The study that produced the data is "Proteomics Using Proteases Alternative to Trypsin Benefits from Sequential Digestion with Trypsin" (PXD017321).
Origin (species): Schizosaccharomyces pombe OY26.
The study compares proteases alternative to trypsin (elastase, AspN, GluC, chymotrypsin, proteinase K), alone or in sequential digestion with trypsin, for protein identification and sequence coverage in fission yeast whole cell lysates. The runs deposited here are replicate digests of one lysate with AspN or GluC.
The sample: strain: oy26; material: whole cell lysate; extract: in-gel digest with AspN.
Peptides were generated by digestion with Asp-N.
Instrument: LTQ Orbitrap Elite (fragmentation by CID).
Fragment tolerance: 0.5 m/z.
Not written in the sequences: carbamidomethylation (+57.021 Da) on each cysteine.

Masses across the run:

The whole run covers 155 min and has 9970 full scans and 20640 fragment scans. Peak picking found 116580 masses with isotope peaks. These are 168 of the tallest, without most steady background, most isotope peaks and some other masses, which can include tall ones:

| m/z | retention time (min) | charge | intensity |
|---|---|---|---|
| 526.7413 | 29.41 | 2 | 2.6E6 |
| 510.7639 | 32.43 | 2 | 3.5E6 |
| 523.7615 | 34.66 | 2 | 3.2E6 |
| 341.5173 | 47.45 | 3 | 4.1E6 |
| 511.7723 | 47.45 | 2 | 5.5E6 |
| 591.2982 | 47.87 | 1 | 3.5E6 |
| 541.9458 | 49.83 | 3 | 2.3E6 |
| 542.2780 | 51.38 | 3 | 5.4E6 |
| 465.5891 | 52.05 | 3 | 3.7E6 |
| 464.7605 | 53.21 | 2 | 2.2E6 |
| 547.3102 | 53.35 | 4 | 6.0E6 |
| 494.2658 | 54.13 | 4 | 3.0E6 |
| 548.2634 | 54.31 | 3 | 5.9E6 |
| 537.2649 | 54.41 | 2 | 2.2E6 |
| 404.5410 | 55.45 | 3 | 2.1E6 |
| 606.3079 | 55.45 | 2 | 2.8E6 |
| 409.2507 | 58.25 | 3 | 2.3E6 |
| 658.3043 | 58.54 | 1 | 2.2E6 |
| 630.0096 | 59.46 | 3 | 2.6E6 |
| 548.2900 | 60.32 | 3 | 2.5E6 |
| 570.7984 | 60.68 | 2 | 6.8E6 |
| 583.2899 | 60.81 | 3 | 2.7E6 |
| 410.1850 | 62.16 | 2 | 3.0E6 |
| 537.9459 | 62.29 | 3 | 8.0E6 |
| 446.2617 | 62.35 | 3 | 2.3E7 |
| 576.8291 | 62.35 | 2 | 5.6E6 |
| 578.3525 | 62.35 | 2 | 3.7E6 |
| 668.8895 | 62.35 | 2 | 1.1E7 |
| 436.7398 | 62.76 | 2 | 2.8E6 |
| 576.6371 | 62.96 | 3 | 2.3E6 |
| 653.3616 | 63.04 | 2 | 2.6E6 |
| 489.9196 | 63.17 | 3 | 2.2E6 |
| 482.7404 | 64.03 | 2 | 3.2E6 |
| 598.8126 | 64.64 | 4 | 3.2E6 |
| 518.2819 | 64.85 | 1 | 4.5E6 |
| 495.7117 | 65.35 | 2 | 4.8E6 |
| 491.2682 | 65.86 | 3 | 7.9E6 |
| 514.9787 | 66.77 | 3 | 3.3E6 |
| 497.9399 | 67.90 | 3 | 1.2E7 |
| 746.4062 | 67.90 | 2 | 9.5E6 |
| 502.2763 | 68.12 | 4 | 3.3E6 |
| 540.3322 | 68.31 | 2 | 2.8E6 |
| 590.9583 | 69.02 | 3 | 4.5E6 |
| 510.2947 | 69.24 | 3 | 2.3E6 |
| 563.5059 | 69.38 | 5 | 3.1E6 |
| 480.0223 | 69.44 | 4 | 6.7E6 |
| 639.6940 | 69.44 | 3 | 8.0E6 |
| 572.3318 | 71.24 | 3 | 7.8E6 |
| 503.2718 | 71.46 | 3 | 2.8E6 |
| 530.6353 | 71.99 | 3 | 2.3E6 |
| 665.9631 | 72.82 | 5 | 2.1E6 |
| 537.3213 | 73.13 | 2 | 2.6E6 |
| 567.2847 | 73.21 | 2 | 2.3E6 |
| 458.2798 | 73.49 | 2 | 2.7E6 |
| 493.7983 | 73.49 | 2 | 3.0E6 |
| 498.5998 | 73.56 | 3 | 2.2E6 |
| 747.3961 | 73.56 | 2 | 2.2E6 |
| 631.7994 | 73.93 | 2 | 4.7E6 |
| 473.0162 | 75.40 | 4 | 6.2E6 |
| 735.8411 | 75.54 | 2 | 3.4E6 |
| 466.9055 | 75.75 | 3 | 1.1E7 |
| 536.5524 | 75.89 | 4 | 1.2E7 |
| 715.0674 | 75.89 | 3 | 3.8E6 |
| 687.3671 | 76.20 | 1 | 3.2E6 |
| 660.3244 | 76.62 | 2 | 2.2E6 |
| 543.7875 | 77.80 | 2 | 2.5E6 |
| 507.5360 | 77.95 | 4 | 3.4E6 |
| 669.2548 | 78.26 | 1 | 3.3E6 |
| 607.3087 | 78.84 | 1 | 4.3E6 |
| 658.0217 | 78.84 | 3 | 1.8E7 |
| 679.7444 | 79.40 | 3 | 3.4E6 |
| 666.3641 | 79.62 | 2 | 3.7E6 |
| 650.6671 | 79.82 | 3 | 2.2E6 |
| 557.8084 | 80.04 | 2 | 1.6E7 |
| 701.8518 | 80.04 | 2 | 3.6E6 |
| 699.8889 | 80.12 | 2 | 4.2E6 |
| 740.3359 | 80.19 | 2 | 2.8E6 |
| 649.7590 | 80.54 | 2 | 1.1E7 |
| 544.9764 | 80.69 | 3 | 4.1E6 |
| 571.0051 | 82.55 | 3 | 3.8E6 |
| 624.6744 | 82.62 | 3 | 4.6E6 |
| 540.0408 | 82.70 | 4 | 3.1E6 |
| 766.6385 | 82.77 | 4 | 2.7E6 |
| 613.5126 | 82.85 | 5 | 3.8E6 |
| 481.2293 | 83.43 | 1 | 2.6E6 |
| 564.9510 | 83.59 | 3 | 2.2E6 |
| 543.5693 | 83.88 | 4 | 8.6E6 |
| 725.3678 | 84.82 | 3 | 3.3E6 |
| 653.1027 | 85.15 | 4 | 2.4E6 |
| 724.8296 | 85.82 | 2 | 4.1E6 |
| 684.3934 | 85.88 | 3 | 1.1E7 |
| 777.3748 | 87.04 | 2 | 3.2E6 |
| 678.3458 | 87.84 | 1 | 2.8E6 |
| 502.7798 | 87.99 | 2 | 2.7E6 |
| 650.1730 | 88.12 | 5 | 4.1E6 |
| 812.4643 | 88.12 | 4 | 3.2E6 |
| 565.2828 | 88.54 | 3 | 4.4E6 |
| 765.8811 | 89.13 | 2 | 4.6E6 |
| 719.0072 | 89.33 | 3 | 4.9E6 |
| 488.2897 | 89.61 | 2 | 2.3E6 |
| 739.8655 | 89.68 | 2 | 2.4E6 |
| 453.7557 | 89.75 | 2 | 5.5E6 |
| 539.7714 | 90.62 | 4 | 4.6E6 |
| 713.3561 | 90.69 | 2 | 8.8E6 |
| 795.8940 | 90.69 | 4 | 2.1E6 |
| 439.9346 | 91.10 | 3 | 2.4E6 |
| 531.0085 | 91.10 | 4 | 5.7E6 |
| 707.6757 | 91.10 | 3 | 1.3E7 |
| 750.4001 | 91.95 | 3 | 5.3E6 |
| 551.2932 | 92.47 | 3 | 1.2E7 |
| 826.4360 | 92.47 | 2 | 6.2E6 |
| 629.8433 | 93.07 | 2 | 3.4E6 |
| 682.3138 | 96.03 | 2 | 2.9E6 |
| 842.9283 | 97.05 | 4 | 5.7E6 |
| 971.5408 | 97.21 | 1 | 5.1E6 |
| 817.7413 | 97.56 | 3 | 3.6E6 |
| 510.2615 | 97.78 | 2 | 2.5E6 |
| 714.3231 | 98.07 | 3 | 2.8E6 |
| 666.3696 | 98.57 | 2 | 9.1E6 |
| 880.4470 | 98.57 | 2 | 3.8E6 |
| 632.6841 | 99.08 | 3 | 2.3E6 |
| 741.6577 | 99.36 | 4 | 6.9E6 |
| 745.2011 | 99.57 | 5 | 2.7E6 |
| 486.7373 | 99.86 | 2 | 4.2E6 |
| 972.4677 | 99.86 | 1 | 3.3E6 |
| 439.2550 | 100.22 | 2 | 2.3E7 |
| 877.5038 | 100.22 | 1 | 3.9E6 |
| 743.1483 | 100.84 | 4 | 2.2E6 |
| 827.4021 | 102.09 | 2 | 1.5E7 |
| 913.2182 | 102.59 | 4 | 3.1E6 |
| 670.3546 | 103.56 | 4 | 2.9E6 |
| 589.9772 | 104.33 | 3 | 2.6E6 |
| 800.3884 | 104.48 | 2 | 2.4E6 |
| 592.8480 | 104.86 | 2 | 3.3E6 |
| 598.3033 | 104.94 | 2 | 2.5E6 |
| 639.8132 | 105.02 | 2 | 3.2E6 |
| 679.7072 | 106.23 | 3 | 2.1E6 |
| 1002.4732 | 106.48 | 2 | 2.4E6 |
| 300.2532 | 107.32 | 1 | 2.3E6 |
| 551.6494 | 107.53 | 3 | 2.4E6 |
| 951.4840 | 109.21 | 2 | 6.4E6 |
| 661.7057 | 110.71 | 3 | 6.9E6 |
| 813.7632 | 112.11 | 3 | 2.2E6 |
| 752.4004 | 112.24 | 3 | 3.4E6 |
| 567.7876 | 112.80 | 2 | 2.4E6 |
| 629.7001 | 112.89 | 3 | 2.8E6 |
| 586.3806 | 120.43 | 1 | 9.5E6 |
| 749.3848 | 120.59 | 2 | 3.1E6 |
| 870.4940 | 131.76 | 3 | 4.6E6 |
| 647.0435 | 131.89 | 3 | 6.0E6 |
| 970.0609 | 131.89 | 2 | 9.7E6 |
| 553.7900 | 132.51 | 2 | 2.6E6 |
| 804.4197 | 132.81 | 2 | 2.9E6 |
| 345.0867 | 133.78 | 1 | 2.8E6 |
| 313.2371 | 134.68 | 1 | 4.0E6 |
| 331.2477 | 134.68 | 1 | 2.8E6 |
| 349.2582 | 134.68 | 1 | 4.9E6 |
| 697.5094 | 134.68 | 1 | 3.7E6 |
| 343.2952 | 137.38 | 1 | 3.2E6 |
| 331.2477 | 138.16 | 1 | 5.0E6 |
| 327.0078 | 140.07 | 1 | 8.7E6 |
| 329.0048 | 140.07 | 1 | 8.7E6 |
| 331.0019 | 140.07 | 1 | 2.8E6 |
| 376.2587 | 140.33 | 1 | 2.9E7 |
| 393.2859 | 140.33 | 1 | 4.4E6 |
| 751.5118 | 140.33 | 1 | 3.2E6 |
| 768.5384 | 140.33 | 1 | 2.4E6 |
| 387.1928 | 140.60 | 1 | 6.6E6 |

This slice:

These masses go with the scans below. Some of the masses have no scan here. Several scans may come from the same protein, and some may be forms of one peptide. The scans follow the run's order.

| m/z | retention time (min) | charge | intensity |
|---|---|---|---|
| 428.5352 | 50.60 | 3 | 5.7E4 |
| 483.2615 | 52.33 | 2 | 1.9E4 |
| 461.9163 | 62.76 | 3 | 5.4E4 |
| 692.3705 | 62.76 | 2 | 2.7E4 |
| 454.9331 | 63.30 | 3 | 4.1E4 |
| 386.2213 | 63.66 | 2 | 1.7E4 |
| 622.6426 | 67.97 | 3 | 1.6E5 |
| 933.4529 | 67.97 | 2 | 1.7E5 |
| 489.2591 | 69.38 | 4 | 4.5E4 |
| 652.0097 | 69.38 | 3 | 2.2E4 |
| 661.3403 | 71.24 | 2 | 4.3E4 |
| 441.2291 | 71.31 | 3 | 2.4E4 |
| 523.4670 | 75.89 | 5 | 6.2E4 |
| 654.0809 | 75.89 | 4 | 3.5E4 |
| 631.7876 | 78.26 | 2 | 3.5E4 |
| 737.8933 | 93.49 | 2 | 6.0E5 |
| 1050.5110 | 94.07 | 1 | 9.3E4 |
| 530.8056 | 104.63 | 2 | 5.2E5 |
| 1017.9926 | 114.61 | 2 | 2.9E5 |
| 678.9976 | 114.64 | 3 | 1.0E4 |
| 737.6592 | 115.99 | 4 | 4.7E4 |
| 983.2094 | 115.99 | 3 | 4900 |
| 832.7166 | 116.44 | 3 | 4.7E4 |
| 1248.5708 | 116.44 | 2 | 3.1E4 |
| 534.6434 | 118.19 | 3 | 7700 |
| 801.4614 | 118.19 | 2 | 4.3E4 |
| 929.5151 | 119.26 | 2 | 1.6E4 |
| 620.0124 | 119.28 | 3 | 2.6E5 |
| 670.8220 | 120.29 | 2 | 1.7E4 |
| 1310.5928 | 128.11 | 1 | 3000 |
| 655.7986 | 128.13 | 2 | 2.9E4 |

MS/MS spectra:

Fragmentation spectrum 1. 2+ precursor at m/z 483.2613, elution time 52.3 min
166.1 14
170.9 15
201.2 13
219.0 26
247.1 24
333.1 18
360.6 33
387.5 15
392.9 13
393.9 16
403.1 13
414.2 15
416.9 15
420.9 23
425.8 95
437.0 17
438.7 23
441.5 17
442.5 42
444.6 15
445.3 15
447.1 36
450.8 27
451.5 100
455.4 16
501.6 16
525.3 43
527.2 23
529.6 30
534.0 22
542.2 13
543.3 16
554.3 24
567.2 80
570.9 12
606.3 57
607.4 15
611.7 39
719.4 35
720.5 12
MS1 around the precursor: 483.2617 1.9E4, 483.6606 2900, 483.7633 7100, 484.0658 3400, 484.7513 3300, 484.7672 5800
Peptide: not identified

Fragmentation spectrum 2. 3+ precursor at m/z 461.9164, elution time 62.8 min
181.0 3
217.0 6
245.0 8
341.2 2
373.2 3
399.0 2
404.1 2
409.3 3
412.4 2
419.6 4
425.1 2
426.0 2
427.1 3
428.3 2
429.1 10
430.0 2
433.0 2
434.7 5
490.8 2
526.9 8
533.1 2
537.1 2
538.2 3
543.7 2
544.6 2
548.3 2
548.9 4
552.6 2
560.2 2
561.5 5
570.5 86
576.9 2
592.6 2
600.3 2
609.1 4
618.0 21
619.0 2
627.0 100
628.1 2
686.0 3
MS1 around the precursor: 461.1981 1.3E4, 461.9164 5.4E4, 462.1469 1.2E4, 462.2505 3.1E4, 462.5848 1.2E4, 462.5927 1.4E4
Peptide: DESGQRPRVGGLL - strong
Protein: DNA-directed RNA polymerase II subunit rpb1 (rpb1, P36594)
Peak labels: 526.9 (y10^2) | 627.0 (b12^2) | 618.0 (b12-H2O^2) | 217.0 (a2) | 245.0 (b2 or y2) | 570.5 (y11^2 or b11^2)

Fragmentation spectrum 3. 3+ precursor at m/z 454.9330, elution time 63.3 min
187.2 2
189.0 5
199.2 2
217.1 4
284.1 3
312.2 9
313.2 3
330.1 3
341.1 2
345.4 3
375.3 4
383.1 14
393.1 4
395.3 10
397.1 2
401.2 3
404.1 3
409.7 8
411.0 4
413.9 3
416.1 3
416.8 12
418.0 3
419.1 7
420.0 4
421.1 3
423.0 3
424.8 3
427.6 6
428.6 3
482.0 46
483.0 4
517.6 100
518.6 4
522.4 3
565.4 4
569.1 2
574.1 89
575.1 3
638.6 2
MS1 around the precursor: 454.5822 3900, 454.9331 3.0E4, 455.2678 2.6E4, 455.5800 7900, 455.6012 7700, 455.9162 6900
Peptide: DTLAGVRKFSLR - very strong
Protein: DNA-directed RNA polymerase II subunit rpb1 (rpb1, P36594)
Peak labels: 375.3 (y3) | 522.4 (y4) | 482.0 (y8^2) | 517.6 (y9^2) | 574.1 (y10^2) | 416.8 (y11^3) | 217.1 (b2) | 330.1 (b3) | 401.2 (b4) | 312.2 (b3-H2O) | 189.0 (a2) | 383.1 (y10^3 or b4-H2O)

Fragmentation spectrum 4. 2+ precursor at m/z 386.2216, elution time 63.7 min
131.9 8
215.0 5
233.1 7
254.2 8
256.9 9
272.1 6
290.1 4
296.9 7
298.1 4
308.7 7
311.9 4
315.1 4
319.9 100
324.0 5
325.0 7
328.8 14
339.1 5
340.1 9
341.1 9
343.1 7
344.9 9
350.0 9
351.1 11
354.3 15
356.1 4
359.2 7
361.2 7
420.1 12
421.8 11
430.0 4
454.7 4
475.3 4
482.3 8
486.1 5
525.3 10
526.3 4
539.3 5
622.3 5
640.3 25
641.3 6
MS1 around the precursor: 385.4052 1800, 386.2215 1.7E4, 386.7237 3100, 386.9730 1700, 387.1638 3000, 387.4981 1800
Peptide: DPRLGTI - very strong
Protein: DNA-directed RNA polymerase II subunit rpb1 (rpb1, P36594)
Peak labels: 131.9 (y1) | 233.1 (y2) | 290.1 (y3) | 328.8 (y6^2) | 482.3 (b4) | 539.3 (b5) | 640.3 (b6) | 215.0 (y2-H2O) | 272.1 (y3-H2O) | 319.9 (y6-H2O^2) | 351.1 (b3-H2O) | 622.3 (b6-H2O) | 641.3 (b6+i)

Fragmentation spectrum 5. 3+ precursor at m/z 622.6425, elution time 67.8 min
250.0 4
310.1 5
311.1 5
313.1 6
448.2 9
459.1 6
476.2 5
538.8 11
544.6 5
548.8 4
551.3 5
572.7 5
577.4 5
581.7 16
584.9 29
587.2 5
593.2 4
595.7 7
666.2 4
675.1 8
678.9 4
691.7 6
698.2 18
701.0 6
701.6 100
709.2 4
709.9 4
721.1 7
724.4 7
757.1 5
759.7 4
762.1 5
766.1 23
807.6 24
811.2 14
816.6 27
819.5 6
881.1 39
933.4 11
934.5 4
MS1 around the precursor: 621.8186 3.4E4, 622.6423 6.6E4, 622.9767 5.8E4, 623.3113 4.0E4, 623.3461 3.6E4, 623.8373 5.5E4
Peptide: DINETKKGGPFTEITES - very strong
Protein: Saccharopine dehydrogenase [NAD(+), L-lysine-forming] (lys3, Q09694)
Peak labels: 698.2 (y13^2) | 819.5 (y15^2) | 701.6 (b6) | 766.1 (b14^2) | 816.6 (b15^2) | 881.1 (b16^2) | 807.6 (b15-H2O^2) | 538.8 (b15-H2O^3)

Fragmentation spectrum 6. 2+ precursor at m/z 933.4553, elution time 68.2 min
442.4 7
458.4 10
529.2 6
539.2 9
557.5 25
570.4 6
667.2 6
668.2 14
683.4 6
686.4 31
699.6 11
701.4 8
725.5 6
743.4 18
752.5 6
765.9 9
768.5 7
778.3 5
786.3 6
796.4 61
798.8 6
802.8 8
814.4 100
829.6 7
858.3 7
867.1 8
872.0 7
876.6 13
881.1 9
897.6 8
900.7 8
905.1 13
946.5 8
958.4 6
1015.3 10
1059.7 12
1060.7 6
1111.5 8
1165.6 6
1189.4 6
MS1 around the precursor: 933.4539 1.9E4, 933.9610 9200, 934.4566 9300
The same neutral mass as scan 5, in a different charge state and at about the same time. Recurring here: scan 5's b6, b14^2 and b16^2.
Peptide: DINETKKGGPFTEITES - strong
Protein: Saccharopine dehydrogenase [NAD(+), L-lysine-forming] (lys3, Q09694)
Peak labels: 1165.6 (y11) | 701.4 (b6) | 829.6 (b7) | 765.9 (b14^2) | 881.1 (b16^2) | 867.1 (y16-H2O^2) | 683.4 (b6-H2O)

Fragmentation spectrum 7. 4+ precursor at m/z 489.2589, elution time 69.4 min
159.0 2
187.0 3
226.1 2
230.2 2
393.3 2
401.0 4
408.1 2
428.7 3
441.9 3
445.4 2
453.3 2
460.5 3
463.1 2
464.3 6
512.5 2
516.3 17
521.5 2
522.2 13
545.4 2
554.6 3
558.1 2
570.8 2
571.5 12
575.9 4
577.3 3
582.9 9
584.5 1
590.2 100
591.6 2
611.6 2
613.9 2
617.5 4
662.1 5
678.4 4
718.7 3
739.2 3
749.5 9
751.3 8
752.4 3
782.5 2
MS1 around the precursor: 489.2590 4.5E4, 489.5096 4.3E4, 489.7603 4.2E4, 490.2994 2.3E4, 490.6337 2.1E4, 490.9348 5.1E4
Peptide: DAGFQITIERSSQRAFK - strong
Protein: Saccharopine dehydrogenase [NAD(+), L-lysine-forming] (lys3, Q09694)
Peak labels: 521.5 (y4) | 611.6 (y10^2) | 662.1 (y11^2) | 522.2 (y13^3) | 571.5 (y14^3) | 590.2 (y15^3) | 187.0 (b2) | 226.1 (b3-H2O) | 159.0 (a2) | 516.3 (y13-H2O^3 or y13-NH3^3)

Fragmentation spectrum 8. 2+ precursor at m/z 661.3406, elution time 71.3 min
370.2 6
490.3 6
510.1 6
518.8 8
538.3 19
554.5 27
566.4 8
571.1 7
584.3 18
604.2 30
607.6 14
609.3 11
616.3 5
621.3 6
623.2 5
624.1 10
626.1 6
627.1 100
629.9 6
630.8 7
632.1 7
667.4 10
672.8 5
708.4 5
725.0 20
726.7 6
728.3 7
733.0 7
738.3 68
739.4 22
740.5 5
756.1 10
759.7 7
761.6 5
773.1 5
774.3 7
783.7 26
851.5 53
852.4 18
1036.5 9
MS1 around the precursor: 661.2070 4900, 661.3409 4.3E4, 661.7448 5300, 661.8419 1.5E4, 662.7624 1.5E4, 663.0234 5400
Peptide: DVAGKIAESFER - very strong
Protein: DNA-directed RNA polymerase II subunit rpb1 (rpb1, P36594)
Peak labels: 538.3 (y4) | 667.4 (y5) | 738.3 (y6) | 851.5 (y7) | 490.3 (y8^2) | 1036.5 (y9) | 518.8 (y9^2) | 554.5 (y10^2) | 584.3 (b6) | 566.4 (b6-H2O) | 739.4 (y6+i) | 852.4 (y7+i)

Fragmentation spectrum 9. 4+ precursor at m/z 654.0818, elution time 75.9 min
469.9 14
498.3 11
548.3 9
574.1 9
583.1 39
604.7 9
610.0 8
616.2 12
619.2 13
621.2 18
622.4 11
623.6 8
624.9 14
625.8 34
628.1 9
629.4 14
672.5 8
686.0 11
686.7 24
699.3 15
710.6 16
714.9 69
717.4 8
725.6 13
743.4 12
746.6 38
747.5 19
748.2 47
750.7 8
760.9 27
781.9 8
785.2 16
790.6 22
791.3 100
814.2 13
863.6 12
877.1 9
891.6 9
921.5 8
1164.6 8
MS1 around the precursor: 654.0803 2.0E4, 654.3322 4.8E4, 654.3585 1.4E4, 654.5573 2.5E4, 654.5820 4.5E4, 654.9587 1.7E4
Peptide: DKEFERLGFPMVPEGSWRHAPK - strong
Protein: Saccharopine dehydrogenase [NAD(+), L-lysine-forming] (lys3, Q09694)
Peak labels: 469.9 (y8^2) | 1164.6 (y10) | 583.1 (y10^2) | 746.6 (y13^2) | 748.2 (y19^3) | 725.6 (b12^2) | 863.6 (y7-H2O) | 921.5 (y8-NH3) | 621.2 (a5)

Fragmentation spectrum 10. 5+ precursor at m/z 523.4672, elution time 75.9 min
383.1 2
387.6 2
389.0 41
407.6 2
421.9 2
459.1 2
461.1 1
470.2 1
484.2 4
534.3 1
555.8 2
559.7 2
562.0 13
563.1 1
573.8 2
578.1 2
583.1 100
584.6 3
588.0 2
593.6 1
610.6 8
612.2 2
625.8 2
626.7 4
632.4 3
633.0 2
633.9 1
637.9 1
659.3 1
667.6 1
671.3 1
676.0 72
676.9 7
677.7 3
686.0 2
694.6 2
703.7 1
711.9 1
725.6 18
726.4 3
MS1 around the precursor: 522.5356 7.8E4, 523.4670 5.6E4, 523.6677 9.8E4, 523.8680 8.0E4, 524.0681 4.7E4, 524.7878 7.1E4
Peptide: DKEFERLGFPMVPEGSWRHAPK - strong
Protein: Saccharopine dehydrogenase [NAD(+), L-lysine-forming] (lys3, Q09694)
Peak labels: 583.1 (y10^2) | 562.0 (b9^2) | 676.0 (b11^2) | 725.6 (b12^2)

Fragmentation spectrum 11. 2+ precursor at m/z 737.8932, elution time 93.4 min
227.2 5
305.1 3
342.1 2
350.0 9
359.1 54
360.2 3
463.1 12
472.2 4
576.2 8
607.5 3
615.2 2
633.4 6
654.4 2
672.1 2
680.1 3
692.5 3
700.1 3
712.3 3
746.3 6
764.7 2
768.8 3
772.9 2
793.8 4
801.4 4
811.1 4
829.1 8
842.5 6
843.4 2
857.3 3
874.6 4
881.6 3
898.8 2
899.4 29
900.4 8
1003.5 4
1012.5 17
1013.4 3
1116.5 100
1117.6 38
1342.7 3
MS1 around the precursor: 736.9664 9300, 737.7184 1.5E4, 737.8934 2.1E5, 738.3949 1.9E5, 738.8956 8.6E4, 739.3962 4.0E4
Peptide: DAYIIGLKELPEN - very strong
Protein: Saccharopine dehydrogenase [NAD(+), L-lysine-forming] (lys3, Q09694)
Peak labels: 359.1 (y3) | 472.2 (y4) | 842.5 (y7) | 899.4 (y8) | 1012.5 (y9) | 350.0 (b3) | 463.1 (b4) | 576.2 (b5) | 633.4 (b6) | 746.3 (b7) | 1003.5 (b9) | 1116.5 (b10) | 342.1 (y3-NH3) | 712.3 (y6-NH3) | 615.2 (b6-H2O) | 857.3 (b8-NH3) | 360.2 (y3+i) | 843.4 (y7+i) | 900.4 (y8+i) | 1013.4 (y9+i) | 1117.6 (b10+i)

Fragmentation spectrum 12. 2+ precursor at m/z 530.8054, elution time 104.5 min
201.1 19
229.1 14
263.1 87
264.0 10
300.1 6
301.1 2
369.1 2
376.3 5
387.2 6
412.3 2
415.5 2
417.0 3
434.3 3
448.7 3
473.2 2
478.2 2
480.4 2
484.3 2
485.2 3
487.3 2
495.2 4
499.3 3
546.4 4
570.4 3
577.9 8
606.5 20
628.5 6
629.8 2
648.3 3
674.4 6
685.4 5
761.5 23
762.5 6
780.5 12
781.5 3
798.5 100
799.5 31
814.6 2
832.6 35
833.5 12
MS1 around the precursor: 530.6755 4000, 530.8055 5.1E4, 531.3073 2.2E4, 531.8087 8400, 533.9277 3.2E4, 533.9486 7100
Peptide: DLASKIGIPF - very strong
Protein: Saccharopine dehydrogenase [NAD(+), L-lysine-forming] (lys3, Q09694)
Peak labels: 263.1 (y2) | 376.3 (y3) | 546.4 (y5) | 674.4 (y6) | 761.5 (y7) | 832.6 (y8) | 417.0 (y8^2) | 229.1 (b2) | 300.1 (b3) | 387.2 (b4) | 628.5 (b6) | 685.4 (b7) | 798.5 (b8) | 814.6 (y8-H2O) | 780.5 (b8-H2O) | 201.1 (a2) | 762.5 (y7+i) | 799.5 (b8+i) | 833.5 (y8+i)

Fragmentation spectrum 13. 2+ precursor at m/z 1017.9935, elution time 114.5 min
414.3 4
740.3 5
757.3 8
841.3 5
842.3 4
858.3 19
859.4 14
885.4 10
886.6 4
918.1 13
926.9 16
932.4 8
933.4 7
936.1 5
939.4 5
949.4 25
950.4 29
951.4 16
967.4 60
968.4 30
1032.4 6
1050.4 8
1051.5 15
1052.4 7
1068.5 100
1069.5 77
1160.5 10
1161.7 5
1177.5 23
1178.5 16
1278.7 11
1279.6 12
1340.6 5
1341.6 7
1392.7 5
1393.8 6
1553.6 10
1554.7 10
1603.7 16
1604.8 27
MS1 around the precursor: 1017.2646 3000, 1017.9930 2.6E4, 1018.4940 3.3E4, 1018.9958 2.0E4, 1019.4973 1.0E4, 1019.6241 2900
Peptide: DTTNPNNPIPIYNVNTTF - strong
Protein: Saccharopine dehydrogenase [NAD(+), L-lysine-forming] (lys3, Q09694)
Peak labels: 858.3 (y7) | 1068.5 (y9) | 1278.7 (y11) | 1392.7 (y12) | 1603.7 (y14) | 757.3 (b7) | 967.4 (b9) | 1177.5 (b11) | 1340.6 (b12) | 1553.6 (b14) | 841.3 (y7-NH3) | 1050.4 (y9-H2O) | 1051.5 (y9-NH3) | 414.3 (b4-H2O) | 740.3 (b7-NH3) | 949.4 (b9-H2O) | 950.4 (b9-NH3) | 1160.5 (b11-NH3) | 939.4 (a9) | 951.4 (b9-NH3+i) | 968.4 (b9+i) | 1052.4 (y9-NH3+i) | 1069.5 (y9+i) | 1161.7 (b11-NH3+i) | 1178.5 (b11+i) | 1554.7 (b14+i)

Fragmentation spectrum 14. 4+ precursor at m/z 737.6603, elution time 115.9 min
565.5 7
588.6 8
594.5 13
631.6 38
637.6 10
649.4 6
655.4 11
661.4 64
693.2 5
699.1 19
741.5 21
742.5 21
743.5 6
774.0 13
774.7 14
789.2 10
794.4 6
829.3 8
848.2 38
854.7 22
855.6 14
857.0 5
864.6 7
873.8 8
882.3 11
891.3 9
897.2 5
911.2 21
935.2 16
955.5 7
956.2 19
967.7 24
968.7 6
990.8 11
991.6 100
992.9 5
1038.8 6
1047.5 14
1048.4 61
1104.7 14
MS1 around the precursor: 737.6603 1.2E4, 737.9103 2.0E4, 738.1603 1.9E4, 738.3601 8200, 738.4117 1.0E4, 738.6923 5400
Peptide: DHLPTLLPRESSEAFSEALIPSLLALK - strong
Protein: Saccharopine dehydrogenase [NAD(+), L-lysine-forming] (lys3, Q09694)
Peak labels: 741.5 (y7) | 854.7 (y8) | 967.7 (y9) | 1038.8 (y10) | 829.3 (y23^3) | 774.0 (b14^2) | 891.3 (b16^2) | 594.5 (b16^3) | 955.5 (b17^2) | 637.6 (b17^3) | 661.4 (b18^3) | 1047.5 (b19^2) | 699.1 (b19^3) | 649.4 (a6) | 855.6 (y8+i) | 968.7 (y9+i)

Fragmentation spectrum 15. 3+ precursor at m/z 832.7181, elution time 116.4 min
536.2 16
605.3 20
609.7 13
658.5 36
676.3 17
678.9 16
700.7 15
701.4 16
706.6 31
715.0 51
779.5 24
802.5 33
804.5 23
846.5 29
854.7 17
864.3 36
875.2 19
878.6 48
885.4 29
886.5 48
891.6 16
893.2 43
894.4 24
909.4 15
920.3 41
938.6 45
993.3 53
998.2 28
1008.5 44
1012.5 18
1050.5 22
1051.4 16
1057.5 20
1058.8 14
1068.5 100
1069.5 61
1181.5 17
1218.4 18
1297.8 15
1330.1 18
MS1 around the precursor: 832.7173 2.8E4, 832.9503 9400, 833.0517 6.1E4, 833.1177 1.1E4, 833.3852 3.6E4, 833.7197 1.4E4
Peptide: DVSCDTTNPNNPIPIYNVNTTF - weak
Protein: Saccharopine dehydrogenase [NAD(+), L-lysine-forming] (lys3, Q09694), if the peptide is right
Peak labels: 1068.5 (y9) | 1181.5 (y10) | 893.2 (b8) | 1218.4 (b11) | 609.7 (b11^2) | 658.5 (b12^2) | 715.0 (b13^2) | 1050.5 (y9-H2O) | 875.2 (b8-H2O) | 894.4 (b8+i) | 1051.4 (y9-H2O+i) | 1069.5 (y9+i)

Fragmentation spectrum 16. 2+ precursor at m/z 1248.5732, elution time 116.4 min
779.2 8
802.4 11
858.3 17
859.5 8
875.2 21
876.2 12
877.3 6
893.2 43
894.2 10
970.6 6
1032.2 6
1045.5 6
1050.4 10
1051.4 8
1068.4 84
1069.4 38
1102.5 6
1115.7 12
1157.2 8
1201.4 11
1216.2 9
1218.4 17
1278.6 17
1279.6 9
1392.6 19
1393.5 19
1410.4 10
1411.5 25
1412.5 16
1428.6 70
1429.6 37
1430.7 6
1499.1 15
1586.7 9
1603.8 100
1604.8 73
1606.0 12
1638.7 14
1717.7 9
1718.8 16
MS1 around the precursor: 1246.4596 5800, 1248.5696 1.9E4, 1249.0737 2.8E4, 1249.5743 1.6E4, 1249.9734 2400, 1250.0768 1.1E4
Compared with scan 13, this peptide measures about 461.16 Da heavier. Shared peaks include that scan's y7, y9, y11, y12 and y14. Shifted by that mass: scan 13's b7 to 1218.4 (b11 here), b9 to 1428.6 (b13 here), b11 to 1638.7 (b15 here).
Peptide: DVSCDTTNPNNPIPIYNVNTTF - strong
Protein: Saccharopine dehydrogenase [NAD(+), L-lysine-forming] (lys3, Q09694)
Peak labels: 858.3 (y7) | 1068.4 (y9) | 1278.6 (y11) | 1392.6 (y12) | 1603.8 (y14) | 1717.7 (y15) | 779.2 (b7) | 893.2 (b8) | 1218.4 (b11) | 1428.6 (b13) | 1638.7 (b15) | 1050.4 (y9-H2O) | 1586.7 (y14-NH3) | 875.2 (b8-H2O) | 1201.4 (b11-NH3) | 1410.4 (b13-H2O) | 1411.5 (b13-NH3) | 859.5 (y7+i) | 894.2 (b8+i) | 1069.4 (y9+i) | 1279.6 (y11+i) | 1393.5 (y12+i) | 1412.5 (b13-NH3+i) | 1429.6 (b13+i) | 1604.8 (y14+i)

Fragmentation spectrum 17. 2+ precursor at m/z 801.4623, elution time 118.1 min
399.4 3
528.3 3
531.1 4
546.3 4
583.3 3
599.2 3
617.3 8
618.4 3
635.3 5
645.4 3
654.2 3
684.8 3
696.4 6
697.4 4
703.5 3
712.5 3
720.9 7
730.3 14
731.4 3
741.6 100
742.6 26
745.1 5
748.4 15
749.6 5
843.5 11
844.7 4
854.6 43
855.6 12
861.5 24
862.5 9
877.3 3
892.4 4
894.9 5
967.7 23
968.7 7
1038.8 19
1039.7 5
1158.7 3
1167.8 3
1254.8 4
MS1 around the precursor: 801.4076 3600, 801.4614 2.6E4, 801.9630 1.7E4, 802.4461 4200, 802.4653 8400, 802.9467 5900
Against scan 14, this peptide measures about 1345.70 Da lighter. The peaks in common include that scan's y7, y8, y9 and y10.
Peptide: EAFSEALIPSLLALK - very strong
Protein: Saccharopine dehydrogenase [NAD(+), L-lysine-forming] (lys3, Q09694)
Peak labels: 741.6 (y7) | 854.6 (y8) | 967.7 (y9) | 1038.8 (y10) | 1167.8 (y11) | 1254.8 (y12) | 635.3 (b6) | 748.4 (b7) | 861.5 (b8) | 1158.7 (b11) | 546.3 (b5-H2O) | 617.3 (b6-H2O) | 730.3 (b7-H2O) | 843.5 (b8-H2O) | 618.4 (b6-H2O+i) | 731.4 (b7-H2O+i) | 742.6 (y7+i) | 749.6 (b7+i) | 844.7 (b8-H2O+i) | 855.6 (y8+i) | 862.5 (b8+i) | 968.7 (y9+i) | 1039.7 (y10+i)

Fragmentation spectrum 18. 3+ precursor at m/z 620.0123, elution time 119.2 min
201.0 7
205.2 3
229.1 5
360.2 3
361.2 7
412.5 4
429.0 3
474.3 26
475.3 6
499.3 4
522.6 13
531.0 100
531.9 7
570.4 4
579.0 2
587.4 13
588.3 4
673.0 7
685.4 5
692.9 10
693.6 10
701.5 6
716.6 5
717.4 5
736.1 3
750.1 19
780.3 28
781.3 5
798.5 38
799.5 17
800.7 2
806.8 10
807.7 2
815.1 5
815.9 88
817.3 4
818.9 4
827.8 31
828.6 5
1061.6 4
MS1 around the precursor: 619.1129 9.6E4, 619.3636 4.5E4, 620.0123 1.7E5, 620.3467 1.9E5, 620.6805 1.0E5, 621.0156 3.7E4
Compared with scan 12, the neutral mass is about 797.42 Da heavier. The peaks in common include that scan's b2, b7 and b8. Moved by the same mass, divided by the ion's charge: that scan's y8^2 to 815.9 (y14^2 here).
Peptide: DLASKIGIPFDNILRW - very strong
Protein: Saccharopine dehydrogenase [NAD(+), L-lysine-forming] (lys3, Q09694)
Peak labels: 205.2 (y1) | 361.2 (y2) | 474.3 (y3) | 587.4 (y4) | 701.5 (y5) | 531.0 (y8^2) | 780.3 (y13^2) | 815.9 (y14^2) | 229.1 (b2) | 685.4 (b7) | 798.5 (b8) | 692.9 (b13^2) | 827.8 (b15^2) | 201.0 (a2) | 806.8 (y14-H2O^2 or y14-NH3^2) | 475.3 (y3+i) | 588.3 (y4+i) | 799.5 (b8+i)

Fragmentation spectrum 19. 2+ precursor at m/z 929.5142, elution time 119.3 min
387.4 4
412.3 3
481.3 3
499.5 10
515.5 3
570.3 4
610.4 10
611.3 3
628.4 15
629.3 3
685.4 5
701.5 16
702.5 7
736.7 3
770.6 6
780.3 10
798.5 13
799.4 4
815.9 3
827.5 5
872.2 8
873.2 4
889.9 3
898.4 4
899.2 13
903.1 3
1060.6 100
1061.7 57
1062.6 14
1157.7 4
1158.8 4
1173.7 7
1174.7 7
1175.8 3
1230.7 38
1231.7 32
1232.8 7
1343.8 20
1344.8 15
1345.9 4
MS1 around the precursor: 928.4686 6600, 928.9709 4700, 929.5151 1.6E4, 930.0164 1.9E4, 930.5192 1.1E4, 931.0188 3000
The same neutral mass as scan 18, in a different charge state and at about the same time. Shared peaks include that scan's b7, b8, b15^2, y5 and y13^2.
Peptide: DLASKIGIPFDNILRW - very strong
Protein: Saccharopine dehydrogenase [NAD(+), L-lysine-forming] (lys3, Q09694)
Peak labels: 701.5 (y5) | 1060.6 (y8) | 1173.7 (y9) | 1230.7 (y10) | 1343.8 (y11) | 780.3 (y13^2) | 872.2 (y15^2) | 387.4 (b4) | 628.4 (b6) | 685.4 (b7) | 798.5 (b8) | 1157.7 (b11) | 827.5 (b15^2) | 570.3 (y4-NH3) | 610.4 (b6-H2O) | 770.6 (a8) | 629.3 (b6+i) | 702.5 (y5+i) | 1061.7 (y8+i) | 1174.7 (y9+i) | 1231.7 (y10+i) | 1344.8 (y11+i)

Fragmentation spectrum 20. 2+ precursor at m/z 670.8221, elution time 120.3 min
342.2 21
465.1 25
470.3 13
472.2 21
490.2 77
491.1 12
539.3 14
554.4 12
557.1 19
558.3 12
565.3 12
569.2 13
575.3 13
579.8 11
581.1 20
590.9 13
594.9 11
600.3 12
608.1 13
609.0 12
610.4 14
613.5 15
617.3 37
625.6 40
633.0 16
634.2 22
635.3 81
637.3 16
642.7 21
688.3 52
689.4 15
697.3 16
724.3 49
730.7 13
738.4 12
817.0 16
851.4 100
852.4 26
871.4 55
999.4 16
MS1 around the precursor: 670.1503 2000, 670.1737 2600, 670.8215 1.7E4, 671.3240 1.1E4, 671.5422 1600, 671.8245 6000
Peptide: DIIQFAYGEDGL - strong
Protein: DNA-directed RNA polymerase II subunit rpb1 (rpb1, P36594)
Peak labels: 490.2 (y5) | 724.3 (y7) | 871.4 (y8) | 999.4 (y9) | 342.2 (b3) | 470.3 (b4) | 617.3 (b5) | 688.3 (b6) | 851.4 (b7) | 600.3 (b5-NH3) | 491.1 (y5+i) | 689.4 (b6+i) | 852.4 (b7+i)

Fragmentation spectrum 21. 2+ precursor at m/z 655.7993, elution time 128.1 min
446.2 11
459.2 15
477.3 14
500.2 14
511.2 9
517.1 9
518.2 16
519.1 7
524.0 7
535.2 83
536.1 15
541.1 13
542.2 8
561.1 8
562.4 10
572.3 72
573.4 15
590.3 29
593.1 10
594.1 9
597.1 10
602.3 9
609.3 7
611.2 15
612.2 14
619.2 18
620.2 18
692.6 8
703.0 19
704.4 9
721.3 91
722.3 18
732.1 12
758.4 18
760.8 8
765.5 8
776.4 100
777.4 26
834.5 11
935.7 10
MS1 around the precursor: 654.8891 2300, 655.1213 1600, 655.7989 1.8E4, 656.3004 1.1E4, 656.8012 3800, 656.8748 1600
Peptide: DLFTIWSEDNA - strong
Protein: DNA-directed RNA polymerase II subunit rpb1 (rpb1, P36594)
Peak labels: 535.2 (y5) | 721.3 (y6) | 834.5 (y7) | 477.3 (b4) | 590.3 (b5) | 776.4 (b6) | 518.2 (y5-NH3) | 459.2 (b4-H2O) | 572.3 (b5-H2O) | 758.4 (b6-H2O) | 562.4 (a5) | 519.1 (y5-NH3+i) | 536.1 (y5+i) | 573.4 (b5-H2O+i) | 722.3 (y6+i) | 777.4 (b6+i)

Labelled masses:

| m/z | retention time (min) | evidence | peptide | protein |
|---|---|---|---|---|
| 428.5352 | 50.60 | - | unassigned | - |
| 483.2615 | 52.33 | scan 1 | unassigned | - |
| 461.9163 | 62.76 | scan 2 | DESGQRPRVGGLL | rpb1 |
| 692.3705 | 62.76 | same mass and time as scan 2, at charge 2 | DESGQRPRVGGLL | rpb1 |
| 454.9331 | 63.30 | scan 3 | DTLAGVRKFSLR | rpb1 |
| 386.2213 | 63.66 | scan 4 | DPRLGTI | rpb1 |
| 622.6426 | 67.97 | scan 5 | DINETKKGGPFTEITES | lys3 |
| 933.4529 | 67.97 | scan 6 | DINETKKGGPFTEITES | lys3 |
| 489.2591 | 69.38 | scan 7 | DAGFQITIERSSQRAFK | lys3 |
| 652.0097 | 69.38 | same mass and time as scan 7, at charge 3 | DAGFQITIERSSQRAFK | lys3 |
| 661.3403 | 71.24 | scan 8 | DVAGKIAESFER | rpb1 |
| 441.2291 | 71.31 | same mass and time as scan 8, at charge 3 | DVAGKIAESFER | rpb1 |
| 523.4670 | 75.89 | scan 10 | DKEFERLGFPMVPEGSWRHAPK | lys3 |
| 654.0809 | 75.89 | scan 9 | DKEFERLGFPMVPEGSWRHAPK | lys3 |
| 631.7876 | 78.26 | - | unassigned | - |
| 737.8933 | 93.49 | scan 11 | DAYIIGLKELPEN | lys3 |
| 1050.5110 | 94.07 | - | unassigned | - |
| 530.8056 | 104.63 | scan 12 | DLASKIGIPF | lys3 |
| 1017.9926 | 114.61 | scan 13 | DTTNPNNPIPIYNVNTTF | lys3 |
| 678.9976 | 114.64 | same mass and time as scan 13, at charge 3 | DTTNPNNPIPIYNVNTTF | lys3 |
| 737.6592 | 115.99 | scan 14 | DHLPTLLPRESSEAFSEALIPSLLALK | lys3 |
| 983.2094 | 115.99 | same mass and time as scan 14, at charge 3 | DHLPTLLPRESSEAFSEALIPSLLALK | lys3 |
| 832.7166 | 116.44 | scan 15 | DVSCDTTNPNNPIPIYNVNTTF (uncertain) | lys3, if the peptide is right |
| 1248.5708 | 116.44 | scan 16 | DVSCDTTNPNNPIPIYNVNTTF | lys3 |
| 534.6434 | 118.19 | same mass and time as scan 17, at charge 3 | EAFSEALIPSLLALK | lys3 |
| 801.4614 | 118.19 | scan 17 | EAFSEALIPSLLALK | lys3 |
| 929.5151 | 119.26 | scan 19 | DLASKIGIPFDNILRW | lys3 |
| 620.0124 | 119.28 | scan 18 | DLASKIGIPFDNILRW | lys3 |
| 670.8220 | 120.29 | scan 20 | DIIQFAYGEDGL | rpb1 |
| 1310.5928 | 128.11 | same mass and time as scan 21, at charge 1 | DLFTIWSEDNA | rpb1 |
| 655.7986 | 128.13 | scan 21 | DLFTIWSEDNA | rpb1 |

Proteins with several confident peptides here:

- Scans 2, 3, 4, 8, 20 and 21: 6 peptides of DNA-directed RNA polymerase II subunit rpb1 (rpb1, P36594). These scans cover residues 44-63, 532-543, 868-879 and 1214-1236 of its 1752 residues.
- Scans 5, 6, 7, 9, 10, 11, 12, 13, 14, 16, 17, 18 and 19: 10 peptides of Saccharopine dehydrogenase [NAD(+), L-lysine-forming] (lys3, Q09694). These scans cover residues 31-82, 211-243, 277-298 and 320-346 of its 368 residues. Scan 15 may belong here too.